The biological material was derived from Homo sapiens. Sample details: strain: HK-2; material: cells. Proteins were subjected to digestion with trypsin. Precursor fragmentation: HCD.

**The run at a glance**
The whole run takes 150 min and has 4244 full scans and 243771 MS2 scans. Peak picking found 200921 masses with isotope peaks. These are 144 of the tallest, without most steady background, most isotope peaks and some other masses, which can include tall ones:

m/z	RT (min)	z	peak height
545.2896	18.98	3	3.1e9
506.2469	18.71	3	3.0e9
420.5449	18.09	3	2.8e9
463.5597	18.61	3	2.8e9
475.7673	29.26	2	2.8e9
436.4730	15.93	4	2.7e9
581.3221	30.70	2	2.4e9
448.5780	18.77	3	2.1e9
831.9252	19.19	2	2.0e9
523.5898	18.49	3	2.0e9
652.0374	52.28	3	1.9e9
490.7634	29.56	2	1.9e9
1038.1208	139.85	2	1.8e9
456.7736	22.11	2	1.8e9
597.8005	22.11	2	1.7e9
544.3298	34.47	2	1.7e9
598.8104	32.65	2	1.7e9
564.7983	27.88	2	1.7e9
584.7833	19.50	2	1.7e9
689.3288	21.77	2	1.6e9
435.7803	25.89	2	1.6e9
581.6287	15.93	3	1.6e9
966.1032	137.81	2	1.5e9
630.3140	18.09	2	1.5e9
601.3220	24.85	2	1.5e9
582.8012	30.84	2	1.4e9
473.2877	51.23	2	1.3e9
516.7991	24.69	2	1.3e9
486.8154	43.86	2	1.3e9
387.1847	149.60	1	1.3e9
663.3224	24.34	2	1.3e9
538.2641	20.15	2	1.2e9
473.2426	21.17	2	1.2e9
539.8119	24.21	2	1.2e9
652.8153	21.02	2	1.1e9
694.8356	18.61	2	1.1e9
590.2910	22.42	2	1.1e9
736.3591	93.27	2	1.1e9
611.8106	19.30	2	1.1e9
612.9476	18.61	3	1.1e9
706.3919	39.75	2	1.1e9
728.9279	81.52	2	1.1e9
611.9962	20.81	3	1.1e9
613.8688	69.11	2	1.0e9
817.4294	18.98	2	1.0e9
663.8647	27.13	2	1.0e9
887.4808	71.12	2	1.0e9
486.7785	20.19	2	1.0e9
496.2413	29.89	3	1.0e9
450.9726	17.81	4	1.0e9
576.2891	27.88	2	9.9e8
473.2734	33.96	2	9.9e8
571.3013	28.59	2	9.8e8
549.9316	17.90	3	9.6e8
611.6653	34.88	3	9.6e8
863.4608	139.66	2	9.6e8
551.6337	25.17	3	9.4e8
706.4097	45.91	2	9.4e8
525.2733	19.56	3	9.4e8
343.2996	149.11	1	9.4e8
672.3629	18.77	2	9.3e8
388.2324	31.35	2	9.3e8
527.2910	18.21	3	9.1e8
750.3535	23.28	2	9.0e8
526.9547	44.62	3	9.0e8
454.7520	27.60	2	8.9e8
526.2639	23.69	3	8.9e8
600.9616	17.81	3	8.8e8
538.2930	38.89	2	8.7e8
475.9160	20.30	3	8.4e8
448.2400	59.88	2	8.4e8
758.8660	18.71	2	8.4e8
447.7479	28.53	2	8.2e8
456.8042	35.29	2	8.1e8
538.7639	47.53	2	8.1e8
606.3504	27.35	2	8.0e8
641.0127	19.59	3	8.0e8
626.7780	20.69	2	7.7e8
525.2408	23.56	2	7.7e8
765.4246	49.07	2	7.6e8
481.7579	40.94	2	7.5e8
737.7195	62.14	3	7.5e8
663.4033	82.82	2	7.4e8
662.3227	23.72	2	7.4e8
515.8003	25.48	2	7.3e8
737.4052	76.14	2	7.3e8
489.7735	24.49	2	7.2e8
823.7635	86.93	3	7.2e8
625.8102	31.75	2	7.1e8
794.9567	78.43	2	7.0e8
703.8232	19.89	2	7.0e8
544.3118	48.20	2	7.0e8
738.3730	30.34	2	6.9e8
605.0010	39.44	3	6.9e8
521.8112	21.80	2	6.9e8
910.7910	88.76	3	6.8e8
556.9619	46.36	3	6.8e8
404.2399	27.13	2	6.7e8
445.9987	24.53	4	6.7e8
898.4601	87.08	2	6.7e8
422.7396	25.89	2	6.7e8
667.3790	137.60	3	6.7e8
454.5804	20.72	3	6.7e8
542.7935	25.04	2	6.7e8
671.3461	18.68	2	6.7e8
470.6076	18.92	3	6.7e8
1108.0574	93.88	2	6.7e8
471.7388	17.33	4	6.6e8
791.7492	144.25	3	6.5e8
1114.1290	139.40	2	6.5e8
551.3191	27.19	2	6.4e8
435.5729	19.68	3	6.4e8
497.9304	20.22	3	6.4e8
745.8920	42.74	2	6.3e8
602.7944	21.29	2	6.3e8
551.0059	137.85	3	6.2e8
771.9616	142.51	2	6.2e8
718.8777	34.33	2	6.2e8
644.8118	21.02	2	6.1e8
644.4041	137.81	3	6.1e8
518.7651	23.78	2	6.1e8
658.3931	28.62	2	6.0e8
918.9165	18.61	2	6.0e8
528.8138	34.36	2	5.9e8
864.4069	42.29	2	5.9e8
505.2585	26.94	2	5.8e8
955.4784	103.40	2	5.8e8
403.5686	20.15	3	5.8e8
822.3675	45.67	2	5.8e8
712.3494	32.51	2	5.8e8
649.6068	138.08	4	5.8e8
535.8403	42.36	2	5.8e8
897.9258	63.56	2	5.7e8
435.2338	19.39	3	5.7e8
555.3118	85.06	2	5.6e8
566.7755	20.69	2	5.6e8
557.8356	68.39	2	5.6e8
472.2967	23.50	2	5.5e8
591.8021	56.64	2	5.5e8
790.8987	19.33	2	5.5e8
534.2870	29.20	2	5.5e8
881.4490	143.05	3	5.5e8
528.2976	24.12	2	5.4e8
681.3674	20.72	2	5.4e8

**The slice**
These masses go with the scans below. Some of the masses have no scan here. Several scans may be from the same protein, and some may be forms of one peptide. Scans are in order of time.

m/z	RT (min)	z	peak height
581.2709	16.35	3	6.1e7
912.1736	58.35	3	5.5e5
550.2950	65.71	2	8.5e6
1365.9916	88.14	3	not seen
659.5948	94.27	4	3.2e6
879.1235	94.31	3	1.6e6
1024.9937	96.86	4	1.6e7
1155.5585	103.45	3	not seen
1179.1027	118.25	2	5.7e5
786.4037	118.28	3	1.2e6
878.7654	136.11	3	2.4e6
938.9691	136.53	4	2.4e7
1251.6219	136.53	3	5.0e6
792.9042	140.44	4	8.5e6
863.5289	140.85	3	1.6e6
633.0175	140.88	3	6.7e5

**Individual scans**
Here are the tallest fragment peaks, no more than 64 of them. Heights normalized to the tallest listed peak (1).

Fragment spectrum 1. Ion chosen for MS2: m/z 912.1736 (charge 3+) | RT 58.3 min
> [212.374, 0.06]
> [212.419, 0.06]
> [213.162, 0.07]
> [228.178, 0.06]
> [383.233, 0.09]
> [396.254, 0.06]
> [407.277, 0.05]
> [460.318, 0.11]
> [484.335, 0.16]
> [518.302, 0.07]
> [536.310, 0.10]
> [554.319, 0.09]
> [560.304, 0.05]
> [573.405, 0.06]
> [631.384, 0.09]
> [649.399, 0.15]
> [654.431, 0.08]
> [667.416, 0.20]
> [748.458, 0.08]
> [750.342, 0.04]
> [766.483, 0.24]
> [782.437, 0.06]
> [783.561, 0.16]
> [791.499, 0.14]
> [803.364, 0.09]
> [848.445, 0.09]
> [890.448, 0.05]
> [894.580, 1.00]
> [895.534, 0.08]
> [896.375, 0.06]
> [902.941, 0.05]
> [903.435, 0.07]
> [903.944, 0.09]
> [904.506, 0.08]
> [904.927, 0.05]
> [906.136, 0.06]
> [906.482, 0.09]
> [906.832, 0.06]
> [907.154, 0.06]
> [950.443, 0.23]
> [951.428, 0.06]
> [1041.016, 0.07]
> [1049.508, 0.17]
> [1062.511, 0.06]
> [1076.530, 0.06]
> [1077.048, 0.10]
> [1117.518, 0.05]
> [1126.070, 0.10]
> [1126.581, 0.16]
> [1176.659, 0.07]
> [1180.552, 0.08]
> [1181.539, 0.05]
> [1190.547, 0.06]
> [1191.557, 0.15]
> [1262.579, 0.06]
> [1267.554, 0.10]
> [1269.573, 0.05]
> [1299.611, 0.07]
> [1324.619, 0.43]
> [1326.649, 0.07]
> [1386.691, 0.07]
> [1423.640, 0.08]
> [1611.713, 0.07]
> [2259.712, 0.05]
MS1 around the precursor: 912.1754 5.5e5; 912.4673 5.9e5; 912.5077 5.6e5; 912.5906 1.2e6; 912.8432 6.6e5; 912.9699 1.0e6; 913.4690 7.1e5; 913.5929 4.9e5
Labelled peaks: 654.431 y_6, 791.499 y_7 +H, 396.254 y_7^2, 1176.659 y_11, 782.437 b_8, 1386.691 b_14, 1041.016 b_21^2, 1076.530 b_22^2 +A, 1126.070 b_23^2 +V, 906.136 prec-H2O^3, 906.482 prec-NH3^3, 1126.581 b_23^2 isotope
Best hit: IASGSRPLPSYAADTAGSQLHAVPVLR - 0.60
Source protein: Collagen alpha-1(VII) chain (COL7A1, Q02388), if the peptide is right

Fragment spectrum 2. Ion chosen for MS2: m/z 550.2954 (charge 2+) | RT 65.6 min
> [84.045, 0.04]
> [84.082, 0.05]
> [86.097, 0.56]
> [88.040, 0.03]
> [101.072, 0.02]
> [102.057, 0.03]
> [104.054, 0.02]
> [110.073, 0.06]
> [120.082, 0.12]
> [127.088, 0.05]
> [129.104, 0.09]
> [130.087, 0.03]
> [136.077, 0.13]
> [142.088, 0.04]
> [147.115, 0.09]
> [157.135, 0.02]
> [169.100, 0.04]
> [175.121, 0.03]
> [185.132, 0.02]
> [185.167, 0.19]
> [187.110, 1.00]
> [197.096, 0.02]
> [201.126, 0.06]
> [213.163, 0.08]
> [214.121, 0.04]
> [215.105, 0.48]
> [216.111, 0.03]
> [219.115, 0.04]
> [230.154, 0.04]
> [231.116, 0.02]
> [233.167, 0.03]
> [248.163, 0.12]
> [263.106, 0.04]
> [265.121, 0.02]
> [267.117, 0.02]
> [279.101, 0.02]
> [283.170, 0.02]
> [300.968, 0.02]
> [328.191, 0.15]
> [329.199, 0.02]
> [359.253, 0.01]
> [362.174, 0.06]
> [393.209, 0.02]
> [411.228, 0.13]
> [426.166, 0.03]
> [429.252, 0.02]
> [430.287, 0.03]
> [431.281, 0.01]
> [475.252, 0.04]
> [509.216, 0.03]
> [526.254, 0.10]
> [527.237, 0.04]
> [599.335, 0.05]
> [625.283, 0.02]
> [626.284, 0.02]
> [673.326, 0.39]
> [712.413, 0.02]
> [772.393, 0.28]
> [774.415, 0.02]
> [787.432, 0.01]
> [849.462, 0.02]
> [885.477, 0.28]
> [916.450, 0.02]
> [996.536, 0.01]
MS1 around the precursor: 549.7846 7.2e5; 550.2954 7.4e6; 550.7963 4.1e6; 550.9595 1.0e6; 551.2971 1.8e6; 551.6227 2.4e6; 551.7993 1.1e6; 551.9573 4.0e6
Labelled peaks: 147.115 y_1 +K, 248.163 y_2 +T, 411.228 y_3 +Y, 526.254 y_4 +D, 673.326 y_5 +F, 772.393 y_6 +V, 885.477 y_7 +L, 215.105 b_2 +DV, 328.191 b_3 +L, 129.104 y_1-H2O, 130.087 y_1-NH3, 230.154 y_2-H2O, 393.209 y_3-H2O, 197.096 b_2-H2O, 88.040 a_1, 187.110 a_2, 185.167 internal VL-CO, 213.163 internal VL, 263.106 internal FD, 265.121 internal YT, 279.101 internal DY, 362.174 internal VFD, 84.082 Imm-K-NH3, 86.097 Imm-L/I, 120.082 Imm-F, 136.077 Imm-Y
Best hit: DVLVFDYTK - 0.99
Source protein: Histone-binding protein RBBP4 (RBBP4, Q09028) (or a close relative)

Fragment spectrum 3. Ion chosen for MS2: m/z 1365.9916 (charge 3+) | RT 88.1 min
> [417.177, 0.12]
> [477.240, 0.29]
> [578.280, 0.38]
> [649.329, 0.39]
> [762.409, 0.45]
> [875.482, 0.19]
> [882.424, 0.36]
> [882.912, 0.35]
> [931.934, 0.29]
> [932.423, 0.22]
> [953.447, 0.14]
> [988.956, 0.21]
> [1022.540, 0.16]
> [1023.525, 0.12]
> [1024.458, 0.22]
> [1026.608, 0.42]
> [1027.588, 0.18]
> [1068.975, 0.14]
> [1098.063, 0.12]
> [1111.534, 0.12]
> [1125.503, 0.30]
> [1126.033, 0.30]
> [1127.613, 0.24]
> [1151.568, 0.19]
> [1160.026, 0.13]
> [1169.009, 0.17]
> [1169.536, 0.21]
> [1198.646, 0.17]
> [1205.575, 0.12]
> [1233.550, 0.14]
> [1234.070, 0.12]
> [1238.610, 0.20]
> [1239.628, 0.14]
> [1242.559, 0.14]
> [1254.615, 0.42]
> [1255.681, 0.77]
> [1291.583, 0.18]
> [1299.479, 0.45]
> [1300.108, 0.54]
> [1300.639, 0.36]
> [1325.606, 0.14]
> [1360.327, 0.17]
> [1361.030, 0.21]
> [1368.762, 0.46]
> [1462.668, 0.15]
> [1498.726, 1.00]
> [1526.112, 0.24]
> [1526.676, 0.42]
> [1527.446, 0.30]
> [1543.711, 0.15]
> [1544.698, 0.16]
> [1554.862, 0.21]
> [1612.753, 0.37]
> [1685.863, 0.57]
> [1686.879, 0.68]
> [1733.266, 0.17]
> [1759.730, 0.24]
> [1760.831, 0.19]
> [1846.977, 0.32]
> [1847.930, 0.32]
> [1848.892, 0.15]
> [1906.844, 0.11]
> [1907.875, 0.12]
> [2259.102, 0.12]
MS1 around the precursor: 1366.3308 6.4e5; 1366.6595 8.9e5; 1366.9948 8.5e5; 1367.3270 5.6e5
Labelled peaks: 477.240 y_5, 578.280 y_6 +T, 762.409 y_8 +LA, 875.482 y_9 +I, 1022.540 y_10 +F, 1238.610 y_12 +SE, 1498.726 y_14 +PY, 417.177 b_4, 953.447 b_9, 1325.606 b_13, 1462.668 b_14 +H, 931.934 b_18^2, 988.956 b_19^2 +N, 1068.975 b_20^2 +C[+57.0215], 1125.503 b_21^2 +L, 1169.009 b_22^2 +S, 1242.559 b_23^2 +F, 1160.026 b_22-H2O^2, 1233.550 b_23-H2O^2, 1234.070 b_23-NH3^2
Best hit: SNNTSKPSHSVDAHTAEVNC[+57.0215]LSFNPYSEFILATGSADK - 0.90
Source protein: Histone-binding protein RBBP4 (RBBP4, Q09028)

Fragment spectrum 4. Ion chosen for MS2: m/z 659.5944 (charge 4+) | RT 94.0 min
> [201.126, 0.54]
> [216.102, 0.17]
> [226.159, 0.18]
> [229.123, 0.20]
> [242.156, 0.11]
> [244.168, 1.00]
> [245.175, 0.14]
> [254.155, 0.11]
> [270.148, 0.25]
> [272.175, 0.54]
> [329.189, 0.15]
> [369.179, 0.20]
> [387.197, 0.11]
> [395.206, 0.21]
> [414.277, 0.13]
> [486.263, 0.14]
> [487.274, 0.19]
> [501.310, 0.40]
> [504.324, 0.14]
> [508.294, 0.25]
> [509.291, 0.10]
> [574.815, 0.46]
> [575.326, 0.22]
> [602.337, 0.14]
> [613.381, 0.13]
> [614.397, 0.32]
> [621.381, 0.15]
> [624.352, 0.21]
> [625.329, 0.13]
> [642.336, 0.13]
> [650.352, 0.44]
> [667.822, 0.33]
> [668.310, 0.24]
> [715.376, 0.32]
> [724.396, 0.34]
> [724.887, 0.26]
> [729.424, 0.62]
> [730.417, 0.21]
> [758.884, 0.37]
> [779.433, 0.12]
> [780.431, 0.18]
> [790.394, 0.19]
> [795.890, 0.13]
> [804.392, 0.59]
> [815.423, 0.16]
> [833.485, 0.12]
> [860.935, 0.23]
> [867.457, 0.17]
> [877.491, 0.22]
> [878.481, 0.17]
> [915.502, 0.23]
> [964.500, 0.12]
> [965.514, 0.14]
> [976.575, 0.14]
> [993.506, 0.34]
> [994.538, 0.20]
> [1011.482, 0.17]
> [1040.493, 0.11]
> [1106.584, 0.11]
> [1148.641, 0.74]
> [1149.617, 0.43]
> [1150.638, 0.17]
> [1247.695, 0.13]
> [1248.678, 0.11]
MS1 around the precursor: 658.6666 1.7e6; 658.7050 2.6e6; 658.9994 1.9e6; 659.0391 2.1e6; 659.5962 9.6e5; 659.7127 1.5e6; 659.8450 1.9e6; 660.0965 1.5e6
Labelled peaks: 244.168 y_2 +PK, 414.277 y_4 +AV, 501.310 y_5 +S, 614.397 y_6 +I, 729.424 y_7 +D, 915.502 y_8 +W, 201.126 b_2 +LS, 395.206 b_4 +GH, 508.294 b_5 +L, 621.381 b_6 +L, 667.822 b_13^2, 804.392 b_15^2 +IC[+57.0215], 860.935 b_16^2 +L, 1011.482 b_18^2 +WD, 226.159 y_2-H2O, 242.156 y_5-H2O^2, 715.376 b_14-H2O^2
Best hit: LSGHLLSASDDHTIC[+57.0215]LWDISAVPK - 0.99
Source protein: Histone-binding protein RBBP4 (RBBP4, Q09028)

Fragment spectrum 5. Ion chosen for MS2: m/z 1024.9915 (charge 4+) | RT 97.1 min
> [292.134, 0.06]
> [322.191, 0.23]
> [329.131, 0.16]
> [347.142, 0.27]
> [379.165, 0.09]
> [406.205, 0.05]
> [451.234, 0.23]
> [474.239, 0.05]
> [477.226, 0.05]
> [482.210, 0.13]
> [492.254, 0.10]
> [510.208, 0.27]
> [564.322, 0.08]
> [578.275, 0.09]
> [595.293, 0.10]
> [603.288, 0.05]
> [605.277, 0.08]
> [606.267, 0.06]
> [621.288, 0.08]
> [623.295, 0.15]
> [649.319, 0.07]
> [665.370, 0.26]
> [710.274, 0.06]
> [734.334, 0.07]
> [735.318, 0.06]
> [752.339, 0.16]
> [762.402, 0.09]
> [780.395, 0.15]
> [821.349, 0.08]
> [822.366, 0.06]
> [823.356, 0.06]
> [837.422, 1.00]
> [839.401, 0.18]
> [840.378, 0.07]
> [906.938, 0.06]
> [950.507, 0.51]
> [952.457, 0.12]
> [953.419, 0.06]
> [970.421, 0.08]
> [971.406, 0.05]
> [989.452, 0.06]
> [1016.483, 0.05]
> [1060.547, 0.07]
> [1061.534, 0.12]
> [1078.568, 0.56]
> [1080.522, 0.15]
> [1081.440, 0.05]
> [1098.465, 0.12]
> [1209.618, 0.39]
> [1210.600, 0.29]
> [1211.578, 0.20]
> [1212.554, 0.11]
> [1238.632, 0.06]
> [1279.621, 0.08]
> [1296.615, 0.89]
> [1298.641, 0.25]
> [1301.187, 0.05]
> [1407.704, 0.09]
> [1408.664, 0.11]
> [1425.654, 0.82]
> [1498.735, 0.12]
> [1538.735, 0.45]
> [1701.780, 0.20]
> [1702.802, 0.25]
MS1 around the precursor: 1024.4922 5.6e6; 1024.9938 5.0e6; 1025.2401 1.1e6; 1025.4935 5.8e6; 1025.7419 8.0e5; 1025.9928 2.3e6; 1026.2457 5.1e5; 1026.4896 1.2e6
Labelled peaks: 477.226 y_5, 578.275 y_6 +T, 649.319 y_7 +A, 762.402 y_8 +L, 1238.632 y_12, 1498.735 y_14 +PY, 989.452 b_19^2
Best hit: SN[+0.9840]NTSKPSHSVDAHTAEVNC[+57.0215]LSFNPYSEFILATGSADK - 0.20; else SNNTSKPSHSVDAHTAEVN[+0.9840]C[+57.0215]LSFNPYSEFILATGSADK - 0.15; else SNN[+0.9840]TSKPSHSVDAHTAEVNC[+57.0215]LSFNPYSEFILATGSADK - 0.15
These differ only in where the modification sits.
Source protein: Histone-binding protein RBBP4 (RBBP4, Q09028), if the peptide is right

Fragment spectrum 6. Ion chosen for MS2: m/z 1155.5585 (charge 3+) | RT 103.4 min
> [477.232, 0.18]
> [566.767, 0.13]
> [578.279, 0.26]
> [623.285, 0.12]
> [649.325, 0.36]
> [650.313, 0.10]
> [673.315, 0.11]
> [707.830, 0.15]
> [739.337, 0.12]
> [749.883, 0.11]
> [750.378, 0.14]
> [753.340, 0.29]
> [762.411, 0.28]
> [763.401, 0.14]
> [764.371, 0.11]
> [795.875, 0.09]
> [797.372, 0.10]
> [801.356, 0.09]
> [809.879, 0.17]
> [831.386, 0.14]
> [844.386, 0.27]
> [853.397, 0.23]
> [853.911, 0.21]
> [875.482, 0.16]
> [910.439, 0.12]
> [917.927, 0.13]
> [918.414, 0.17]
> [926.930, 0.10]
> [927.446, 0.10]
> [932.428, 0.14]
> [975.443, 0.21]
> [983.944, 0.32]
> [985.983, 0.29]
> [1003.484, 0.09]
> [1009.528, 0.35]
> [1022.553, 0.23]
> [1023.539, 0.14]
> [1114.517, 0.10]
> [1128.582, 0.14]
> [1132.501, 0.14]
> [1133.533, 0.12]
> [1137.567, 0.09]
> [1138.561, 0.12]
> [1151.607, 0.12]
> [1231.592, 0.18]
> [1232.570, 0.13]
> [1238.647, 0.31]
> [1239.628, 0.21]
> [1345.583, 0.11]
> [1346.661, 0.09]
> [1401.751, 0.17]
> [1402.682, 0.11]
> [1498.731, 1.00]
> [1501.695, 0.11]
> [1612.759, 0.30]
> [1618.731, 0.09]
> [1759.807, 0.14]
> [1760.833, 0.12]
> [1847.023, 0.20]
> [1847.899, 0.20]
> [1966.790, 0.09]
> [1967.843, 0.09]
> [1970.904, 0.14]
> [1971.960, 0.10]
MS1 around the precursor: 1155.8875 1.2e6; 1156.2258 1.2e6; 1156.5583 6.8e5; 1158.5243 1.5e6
Against scan 3, the neutral mass is about 631.30 Da lighter. Recurring here: scan 3's y_5, y_6, y_8, y_9, y_10 and y_14. Shifted by that mass, divided by the ion's charge: that scan's b_14 to 831.386 (b_8 here), b_19^2 to 673.315 (b_13^2 here), b_20^2 to 753.340 (b_14^2 here), b_23^2 to 926.930 (b_17^2 here).
Labelled peaks: 477.232 y_5, 578.279 y_6 +T, 649.325 y_7 +A, 762.411 y_8 +L, 875.482 y_9 +I, 1022.553 y_10 +F, 1151.607 y_11 +E, 1238.647 y_12 +S, 1498.731 y_14 +PY, 749.883 y_14^2, 1612.759 y_15 +N, 623.285 b_6, 831.386 b_8 +AH, 932.428 b_9 +T, 1003.484 b_10 +A, 1132.501 b_11 +E, 566.767 b_11^2, 1231.592 b_12 +V, 673.315 b_13^2 +N, 753.340 b_14^2 +C[+57.0215], 1618.731 b_15 +L, 809.879 b_15^2, 853.397 b_16^2 +S, 926.930 b_17^2 +F, 983.944 b_18^2 +N, 1114.517 b_11-H2O, 801.356 b_15-NH3^2, 844.386 b_16-H2O^2, 917.927 b_17-H2O^2, 918.414 b_17-NH3^2, 975.443 b_18-NH3^2
Best hit: PSHSVDAHTAEVNC[+57.0215]LSFNPYSEFILATGSADK - 0.99
Source protein: Histone-binding protein RBBP4 (RBBP4, Q09028)

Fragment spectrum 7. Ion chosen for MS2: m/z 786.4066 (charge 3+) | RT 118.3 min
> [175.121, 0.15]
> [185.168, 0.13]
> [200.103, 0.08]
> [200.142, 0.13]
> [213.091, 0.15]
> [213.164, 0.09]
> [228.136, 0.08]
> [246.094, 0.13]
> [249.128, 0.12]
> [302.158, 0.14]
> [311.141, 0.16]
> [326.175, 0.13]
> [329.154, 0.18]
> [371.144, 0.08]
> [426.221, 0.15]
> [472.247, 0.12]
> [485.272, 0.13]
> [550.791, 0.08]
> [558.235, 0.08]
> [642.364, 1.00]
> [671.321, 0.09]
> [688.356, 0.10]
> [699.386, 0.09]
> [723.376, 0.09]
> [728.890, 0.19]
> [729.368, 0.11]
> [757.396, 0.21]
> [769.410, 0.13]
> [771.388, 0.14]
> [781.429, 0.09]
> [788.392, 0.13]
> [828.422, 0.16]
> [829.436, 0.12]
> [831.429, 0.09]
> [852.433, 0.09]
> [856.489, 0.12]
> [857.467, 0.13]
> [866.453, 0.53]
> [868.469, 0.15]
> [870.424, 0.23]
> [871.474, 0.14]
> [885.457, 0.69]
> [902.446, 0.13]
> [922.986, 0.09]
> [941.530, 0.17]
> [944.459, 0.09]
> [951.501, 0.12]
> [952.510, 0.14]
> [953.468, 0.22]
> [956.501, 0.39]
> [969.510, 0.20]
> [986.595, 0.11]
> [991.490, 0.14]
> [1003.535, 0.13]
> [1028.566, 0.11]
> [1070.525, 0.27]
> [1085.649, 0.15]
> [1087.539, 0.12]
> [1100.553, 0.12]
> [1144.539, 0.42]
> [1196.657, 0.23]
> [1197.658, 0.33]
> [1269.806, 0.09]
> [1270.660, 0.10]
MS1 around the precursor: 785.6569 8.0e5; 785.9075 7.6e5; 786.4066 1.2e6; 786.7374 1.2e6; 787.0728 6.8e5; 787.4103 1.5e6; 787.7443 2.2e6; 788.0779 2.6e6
Labelled peaks: 175.121 y_1 +R, 642.364 y_5, 757.396 y_6 +D, 828.422 y_7 +A, 885.457 y_8 +G, 956.501 y_9 +A, 1087.539 y_10 +M, 1144.539 y_11 +G, 329.154 b_3 +EAQ, 870.424 b_9, 969.510 b_10 +V, 1100.553 b_11 +M, 1270.660 b_13 +LG, 1070.525 y_21-NH3^2, 311.141 b_3-H2O, 852.433 b_9-H2O, 951.501 b_10-H2O, 302.158 internal MLG, 952.510 b_10-H2O isotope
Best hit: EAQASGLNVVMLGMAGADPEQLR - 0.90
Source protein: Collagen alpha-1(VII) chain (COL7A1, Q02388)

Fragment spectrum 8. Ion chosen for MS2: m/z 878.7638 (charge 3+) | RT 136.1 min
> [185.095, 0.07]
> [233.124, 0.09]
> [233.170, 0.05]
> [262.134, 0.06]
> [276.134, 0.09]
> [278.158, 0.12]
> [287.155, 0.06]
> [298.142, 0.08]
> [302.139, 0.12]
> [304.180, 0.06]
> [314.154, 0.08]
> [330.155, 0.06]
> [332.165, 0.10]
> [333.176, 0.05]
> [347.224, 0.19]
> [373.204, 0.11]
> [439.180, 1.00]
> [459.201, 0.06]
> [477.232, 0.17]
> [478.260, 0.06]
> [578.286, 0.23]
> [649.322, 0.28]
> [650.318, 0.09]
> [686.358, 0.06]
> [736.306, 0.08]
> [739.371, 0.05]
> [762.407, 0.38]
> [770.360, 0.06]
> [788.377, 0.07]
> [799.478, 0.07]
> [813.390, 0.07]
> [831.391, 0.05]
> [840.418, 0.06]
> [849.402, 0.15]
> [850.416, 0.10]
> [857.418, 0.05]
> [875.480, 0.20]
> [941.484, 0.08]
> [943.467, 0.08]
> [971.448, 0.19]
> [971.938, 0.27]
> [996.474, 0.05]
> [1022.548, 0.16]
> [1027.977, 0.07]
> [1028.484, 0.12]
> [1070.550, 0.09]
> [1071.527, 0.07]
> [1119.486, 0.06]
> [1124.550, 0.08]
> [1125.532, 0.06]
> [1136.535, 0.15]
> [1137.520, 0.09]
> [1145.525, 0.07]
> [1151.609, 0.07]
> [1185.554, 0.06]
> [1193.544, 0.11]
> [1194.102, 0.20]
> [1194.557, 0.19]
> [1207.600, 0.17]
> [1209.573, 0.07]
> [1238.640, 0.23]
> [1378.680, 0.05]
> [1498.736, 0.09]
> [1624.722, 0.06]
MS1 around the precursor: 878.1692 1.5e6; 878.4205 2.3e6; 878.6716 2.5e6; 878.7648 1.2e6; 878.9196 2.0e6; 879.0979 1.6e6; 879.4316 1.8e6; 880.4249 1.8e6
Relative to scan 6, this peptide measures about 830.38 Da lighter. Recurring here: scan 6's y_6, y_7, y_8, y_9, y_10, y_11, y_12 and y_14.
Labelled peaks: 333.176 y_3 +ADK, 477.232 y_5 +GS, 578.286 y_6 +T, 649.322 y_7 +A, 762.407 y_8 +L, 875.480 y_9 +I, 1022.548 y_10 +F, 1151.609 y_11 +E, 1238.640 y_12 +S, 1498.736 y_14 +PY, 302.139 b_3 +TAE, 788.377 b_7, 1136.535 b_10 +SFN, 770.360 b_7-H2O, 1119.486 b_10-NH3
Best hit: TAEVNC[+57.0215]LSFNPYSEFILATGSADK - 0.90
Source protein: Histone-binding protein RBBP4 (RBBP4, Q09028) (or a close relative)

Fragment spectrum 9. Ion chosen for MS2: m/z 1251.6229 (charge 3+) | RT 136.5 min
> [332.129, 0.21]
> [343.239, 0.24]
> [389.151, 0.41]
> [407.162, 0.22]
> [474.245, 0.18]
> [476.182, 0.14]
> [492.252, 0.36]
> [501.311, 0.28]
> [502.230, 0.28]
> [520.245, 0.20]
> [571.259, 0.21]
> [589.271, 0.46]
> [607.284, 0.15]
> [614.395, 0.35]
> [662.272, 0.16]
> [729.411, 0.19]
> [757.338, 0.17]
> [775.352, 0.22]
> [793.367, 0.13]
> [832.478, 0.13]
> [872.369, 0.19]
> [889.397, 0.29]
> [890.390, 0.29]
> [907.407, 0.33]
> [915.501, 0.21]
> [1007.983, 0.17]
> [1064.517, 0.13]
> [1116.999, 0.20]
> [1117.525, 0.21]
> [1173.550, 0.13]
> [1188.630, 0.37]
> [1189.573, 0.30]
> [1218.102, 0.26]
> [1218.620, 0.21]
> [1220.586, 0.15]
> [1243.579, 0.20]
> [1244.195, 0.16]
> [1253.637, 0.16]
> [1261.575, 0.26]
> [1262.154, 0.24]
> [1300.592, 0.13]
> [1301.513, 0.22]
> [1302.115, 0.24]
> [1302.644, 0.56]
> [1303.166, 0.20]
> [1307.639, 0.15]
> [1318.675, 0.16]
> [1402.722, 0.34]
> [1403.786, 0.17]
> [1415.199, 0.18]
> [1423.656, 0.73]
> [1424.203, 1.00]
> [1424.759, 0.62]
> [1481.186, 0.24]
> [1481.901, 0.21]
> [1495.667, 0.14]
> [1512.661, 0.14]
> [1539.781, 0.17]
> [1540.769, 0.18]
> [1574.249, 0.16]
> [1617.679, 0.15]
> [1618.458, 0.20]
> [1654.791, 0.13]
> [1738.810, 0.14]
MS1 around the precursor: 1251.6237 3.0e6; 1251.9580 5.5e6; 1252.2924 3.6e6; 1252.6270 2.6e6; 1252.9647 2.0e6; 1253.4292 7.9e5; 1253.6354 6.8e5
Compared with scan 4, the neutral mass is about 1117.50 Da heavier. Recurring here: scan 4's y_5, y_6, y_7 and y_8.
Labelled peaks: 343.239 y_3 +VPK, 501.311 y_5 +SA, 614.395 y_6 +I, 729.411 y_7 +D, 915.501 y_8 +W, 1188.630 y_10 +C[+57.0215]L, 1402.722 y_12 +TI, 1539.781 y_13 +H, 1007.983 y_18^2, 1064.517 y_19^2 +L, 1189.573 y_21^2 +HL, 1218.102 y_22^2 +G, 407.162 b_4, 520.245 b_5 +L, 607.284 b_6 +S, 793.367 b_7 +W, 907.407 b_8 +N, 1512.661 b_14, 1415.199 y_26-NH3^2, 332.129 b_3-H2O, 389.151 b_4-H2O, 502.230 b_5-H2O, 589.271 b_6-H2O, 775.352 b_7-H2O, 889.397 b_8-H2O, 890.390 b_8-NH3, 1300.592 b_12-H2O, 1495.667 b_14-NH3, 492.252 a_5
Best hit: EGYGLSWNPNLSGHLLSASDDHTIC[+57.0215]LWDISAVPK - 0.99
Source protein: Histone-binding protein RBBP4 (RBBP4, Q09028)

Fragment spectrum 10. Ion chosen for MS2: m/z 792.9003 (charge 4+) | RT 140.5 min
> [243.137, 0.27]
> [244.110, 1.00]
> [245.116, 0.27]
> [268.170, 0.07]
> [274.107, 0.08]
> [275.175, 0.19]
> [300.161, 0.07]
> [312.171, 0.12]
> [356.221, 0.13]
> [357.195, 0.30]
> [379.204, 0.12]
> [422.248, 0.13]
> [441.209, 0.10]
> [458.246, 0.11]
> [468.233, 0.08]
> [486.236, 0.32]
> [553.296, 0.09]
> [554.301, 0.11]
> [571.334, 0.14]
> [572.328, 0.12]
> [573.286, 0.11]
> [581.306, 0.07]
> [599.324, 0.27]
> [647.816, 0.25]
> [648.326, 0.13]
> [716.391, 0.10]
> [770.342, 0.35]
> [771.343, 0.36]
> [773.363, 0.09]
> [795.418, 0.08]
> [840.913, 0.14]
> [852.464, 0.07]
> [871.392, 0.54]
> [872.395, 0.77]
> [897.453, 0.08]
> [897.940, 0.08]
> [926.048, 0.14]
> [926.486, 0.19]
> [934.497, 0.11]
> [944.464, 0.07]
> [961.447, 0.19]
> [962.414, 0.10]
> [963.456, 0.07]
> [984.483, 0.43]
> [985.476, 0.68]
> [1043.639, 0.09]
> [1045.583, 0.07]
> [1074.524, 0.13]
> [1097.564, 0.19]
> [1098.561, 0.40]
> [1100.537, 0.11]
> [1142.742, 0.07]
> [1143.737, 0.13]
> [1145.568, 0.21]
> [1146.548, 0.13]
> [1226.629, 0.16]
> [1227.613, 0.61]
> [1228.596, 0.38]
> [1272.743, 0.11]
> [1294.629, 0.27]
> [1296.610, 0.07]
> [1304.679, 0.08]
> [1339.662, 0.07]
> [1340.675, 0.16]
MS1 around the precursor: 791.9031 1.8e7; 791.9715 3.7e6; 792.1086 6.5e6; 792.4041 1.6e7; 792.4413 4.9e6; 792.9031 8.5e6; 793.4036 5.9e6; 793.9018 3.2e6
Labelled peaks: 1074.524 y_8, 961.447 y_15^2, 773.363 b_8, 1145.568 b_12, 1226.629 b_13-H2O
Best hit: LSSTADTPMLAGVSEYELPEDPKWEFPR selected as M+3 - 0.20; else DKPTLVQDSLETTPESNC[+57.0215]VEKQHQEQK - 0.15
More than one peptide fits the precursor and some of the fragments.
Source protein: Fibroblast growth factor receptor 2 (FGFR2, P21802), if the peptide is right

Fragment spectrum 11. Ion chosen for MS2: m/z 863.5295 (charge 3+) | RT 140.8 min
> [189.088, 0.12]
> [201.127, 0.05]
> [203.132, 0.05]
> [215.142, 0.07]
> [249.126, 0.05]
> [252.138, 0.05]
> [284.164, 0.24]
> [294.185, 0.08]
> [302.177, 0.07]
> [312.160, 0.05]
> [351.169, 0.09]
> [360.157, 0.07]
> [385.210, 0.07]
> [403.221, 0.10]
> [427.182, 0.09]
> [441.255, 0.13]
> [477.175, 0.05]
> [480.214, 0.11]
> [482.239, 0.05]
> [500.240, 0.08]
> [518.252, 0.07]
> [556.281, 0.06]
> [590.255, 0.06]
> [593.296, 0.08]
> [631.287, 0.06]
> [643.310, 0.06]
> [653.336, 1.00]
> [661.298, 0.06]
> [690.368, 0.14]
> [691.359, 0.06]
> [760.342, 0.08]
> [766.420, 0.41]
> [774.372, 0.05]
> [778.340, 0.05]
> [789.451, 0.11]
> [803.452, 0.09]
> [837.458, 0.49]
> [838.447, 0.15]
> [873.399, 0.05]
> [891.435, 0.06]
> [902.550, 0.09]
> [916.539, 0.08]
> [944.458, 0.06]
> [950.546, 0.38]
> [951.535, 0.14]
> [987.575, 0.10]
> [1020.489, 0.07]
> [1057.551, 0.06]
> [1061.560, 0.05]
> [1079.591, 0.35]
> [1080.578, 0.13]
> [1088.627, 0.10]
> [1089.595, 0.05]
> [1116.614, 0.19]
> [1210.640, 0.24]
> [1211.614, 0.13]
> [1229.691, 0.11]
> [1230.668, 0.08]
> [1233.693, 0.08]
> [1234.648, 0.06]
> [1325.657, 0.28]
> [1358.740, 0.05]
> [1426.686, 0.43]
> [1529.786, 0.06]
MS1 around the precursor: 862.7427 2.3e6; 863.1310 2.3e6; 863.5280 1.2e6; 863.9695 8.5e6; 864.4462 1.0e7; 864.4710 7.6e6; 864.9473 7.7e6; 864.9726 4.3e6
Labelled peaks: -
Best hit: not identified

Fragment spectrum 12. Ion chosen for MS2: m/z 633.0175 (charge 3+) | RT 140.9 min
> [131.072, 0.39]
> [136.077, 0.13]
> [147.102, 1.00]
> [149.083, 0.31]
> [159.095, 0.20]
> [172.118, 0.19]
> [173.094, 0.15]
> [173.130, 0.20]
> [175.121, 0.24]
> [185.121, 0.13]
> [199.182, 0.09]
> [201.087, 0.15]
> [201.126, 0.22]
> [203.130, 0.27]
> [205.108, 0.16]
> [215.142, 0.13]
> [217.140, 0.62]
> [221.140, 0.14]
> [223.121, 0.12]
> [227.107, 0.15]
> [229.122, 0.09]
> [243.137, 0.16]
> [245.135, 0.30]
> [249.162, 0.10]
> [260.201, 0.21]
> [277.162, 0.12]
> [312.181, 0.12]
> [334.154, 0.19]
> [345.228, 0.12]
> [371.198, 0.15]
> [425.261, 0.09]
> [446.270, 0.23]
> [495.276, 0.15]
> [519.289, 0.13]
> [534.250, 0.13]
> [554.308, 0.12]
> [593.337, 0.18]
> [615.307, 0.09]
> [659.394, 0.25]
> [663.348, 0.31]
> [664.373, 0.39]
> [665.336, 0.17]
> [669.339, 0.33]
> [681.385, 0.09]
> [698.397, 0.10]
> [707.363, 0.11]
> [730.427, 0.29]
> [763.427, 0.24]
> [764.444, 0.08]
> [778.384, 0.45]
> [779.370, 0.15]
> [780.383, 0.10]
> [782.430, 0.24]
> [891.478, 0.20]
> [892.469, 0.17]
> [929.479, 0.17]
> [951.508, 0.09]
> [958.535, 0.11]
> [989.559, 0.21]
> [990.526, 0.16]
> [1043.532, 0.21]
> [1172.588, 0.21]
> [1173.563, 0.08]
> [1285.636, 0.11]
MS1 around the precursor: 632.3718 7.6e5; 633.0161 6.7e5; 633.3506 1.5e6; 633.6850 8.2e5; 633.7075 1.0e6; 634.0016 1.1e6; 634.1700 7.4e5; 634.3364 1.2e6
Labelled peaks: 175.121 y_1 +R, 345.228 y_3 +IG, 519.289 y_5 +SS, 663.348 y_7 +GS, 778.384 y_8 +D, 891.478 y_9 +L, 892.469 y_17^2, 277.162 b_2 +LY, 534.250 b_5 +AAD, 249.162 a_2, 136.077 Imm-Y
Best hit: LYAADIVFLLDGSSSIGR - 0.90
Source protein: Collagen alpha-1(VII) chain (COL7A1, Q02388)

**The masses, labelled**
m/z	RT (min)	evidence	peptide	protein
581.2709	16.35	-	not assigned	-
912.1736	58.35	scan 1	IASGSRPLPSYAADTAGSQLHAVPVLR (uncertain)	COL7A1, if the peptide is right
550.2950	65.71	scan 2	DVLVFDYTK	RBBP4 (or a close relative)
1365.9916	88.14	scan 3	SNNTSKPSHSVDAHTAEVNC[+57.0215]LSFNPYSEFILATGSADK	RBBP4
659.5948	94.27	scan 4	LSGHLLSASDDHTIC[+57.0215]LWDISAVPK	RBBP4
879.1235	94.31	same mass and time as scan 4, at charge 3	LSGHLLSASDDHTIC[+57.0215]LWDISAVPK	RBBP4
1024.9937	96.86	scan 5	SN[+0.9840]NTSKPSHSVDAHTAEVNC[+57.0215]LSFNPYSEFILATGSADK (only a guess)	RBBP4, if the peptide is right
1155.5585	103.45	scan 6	PSHSVDAHTAEVNC[+57.0215]LSFNPYSEFILATGSADK	RBBP4
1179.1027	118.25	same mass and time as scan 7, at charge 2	EAQASGLNVVMLGMAGADPEQLR	COL7A1
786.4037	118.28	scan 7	EAQASGLNVVMLGMAGADPEQLR	COL7A1
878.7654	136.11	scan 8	TAEVNC[+57.0215]LSFNPYSEFILATGSADK	RBBP4 (or a close relative)
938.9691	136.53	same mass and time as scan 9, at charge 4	EGYGLSWNPNLSGHLLSASDDHTIC[+57.0215]LWDISAVPK	RBBP4
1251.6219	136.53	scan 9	EGYGLSWNPNLSGHLLSASDDHTIC[+57.0215]LWDISAVPK	RBBP4
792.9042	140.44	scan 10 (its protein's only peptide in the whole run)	LSSTADTPMLAGVSEYELPEDPKWEFPR selected as M+3 (only a guess)	FGFR2, if the peptide is right (rests on one peptide)
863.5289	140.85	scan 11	not assigned	-
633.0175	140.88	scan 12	LYAADIVFLLDGSSSIGR	COL7A1

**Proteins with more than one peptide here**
- Scans 2, 3, 4, 6, 8 and 9: 6 peptides of Histone-binding protein RBBP4 (RBBP4, Q09028). These scans cover residues 148-156, 179-212 and 259-296 of its 425 residues. 2 of the peptides could also come from a close relative. Scan 5 may belong here too.
- Scans 7 and 12: 2 peptides of Collagen alpha-1(VII) chain (COL7A1, Q02388). These scans cover residues 34-51 and 1179-1201 of its 2944 residues. Scan 1 may belong here too.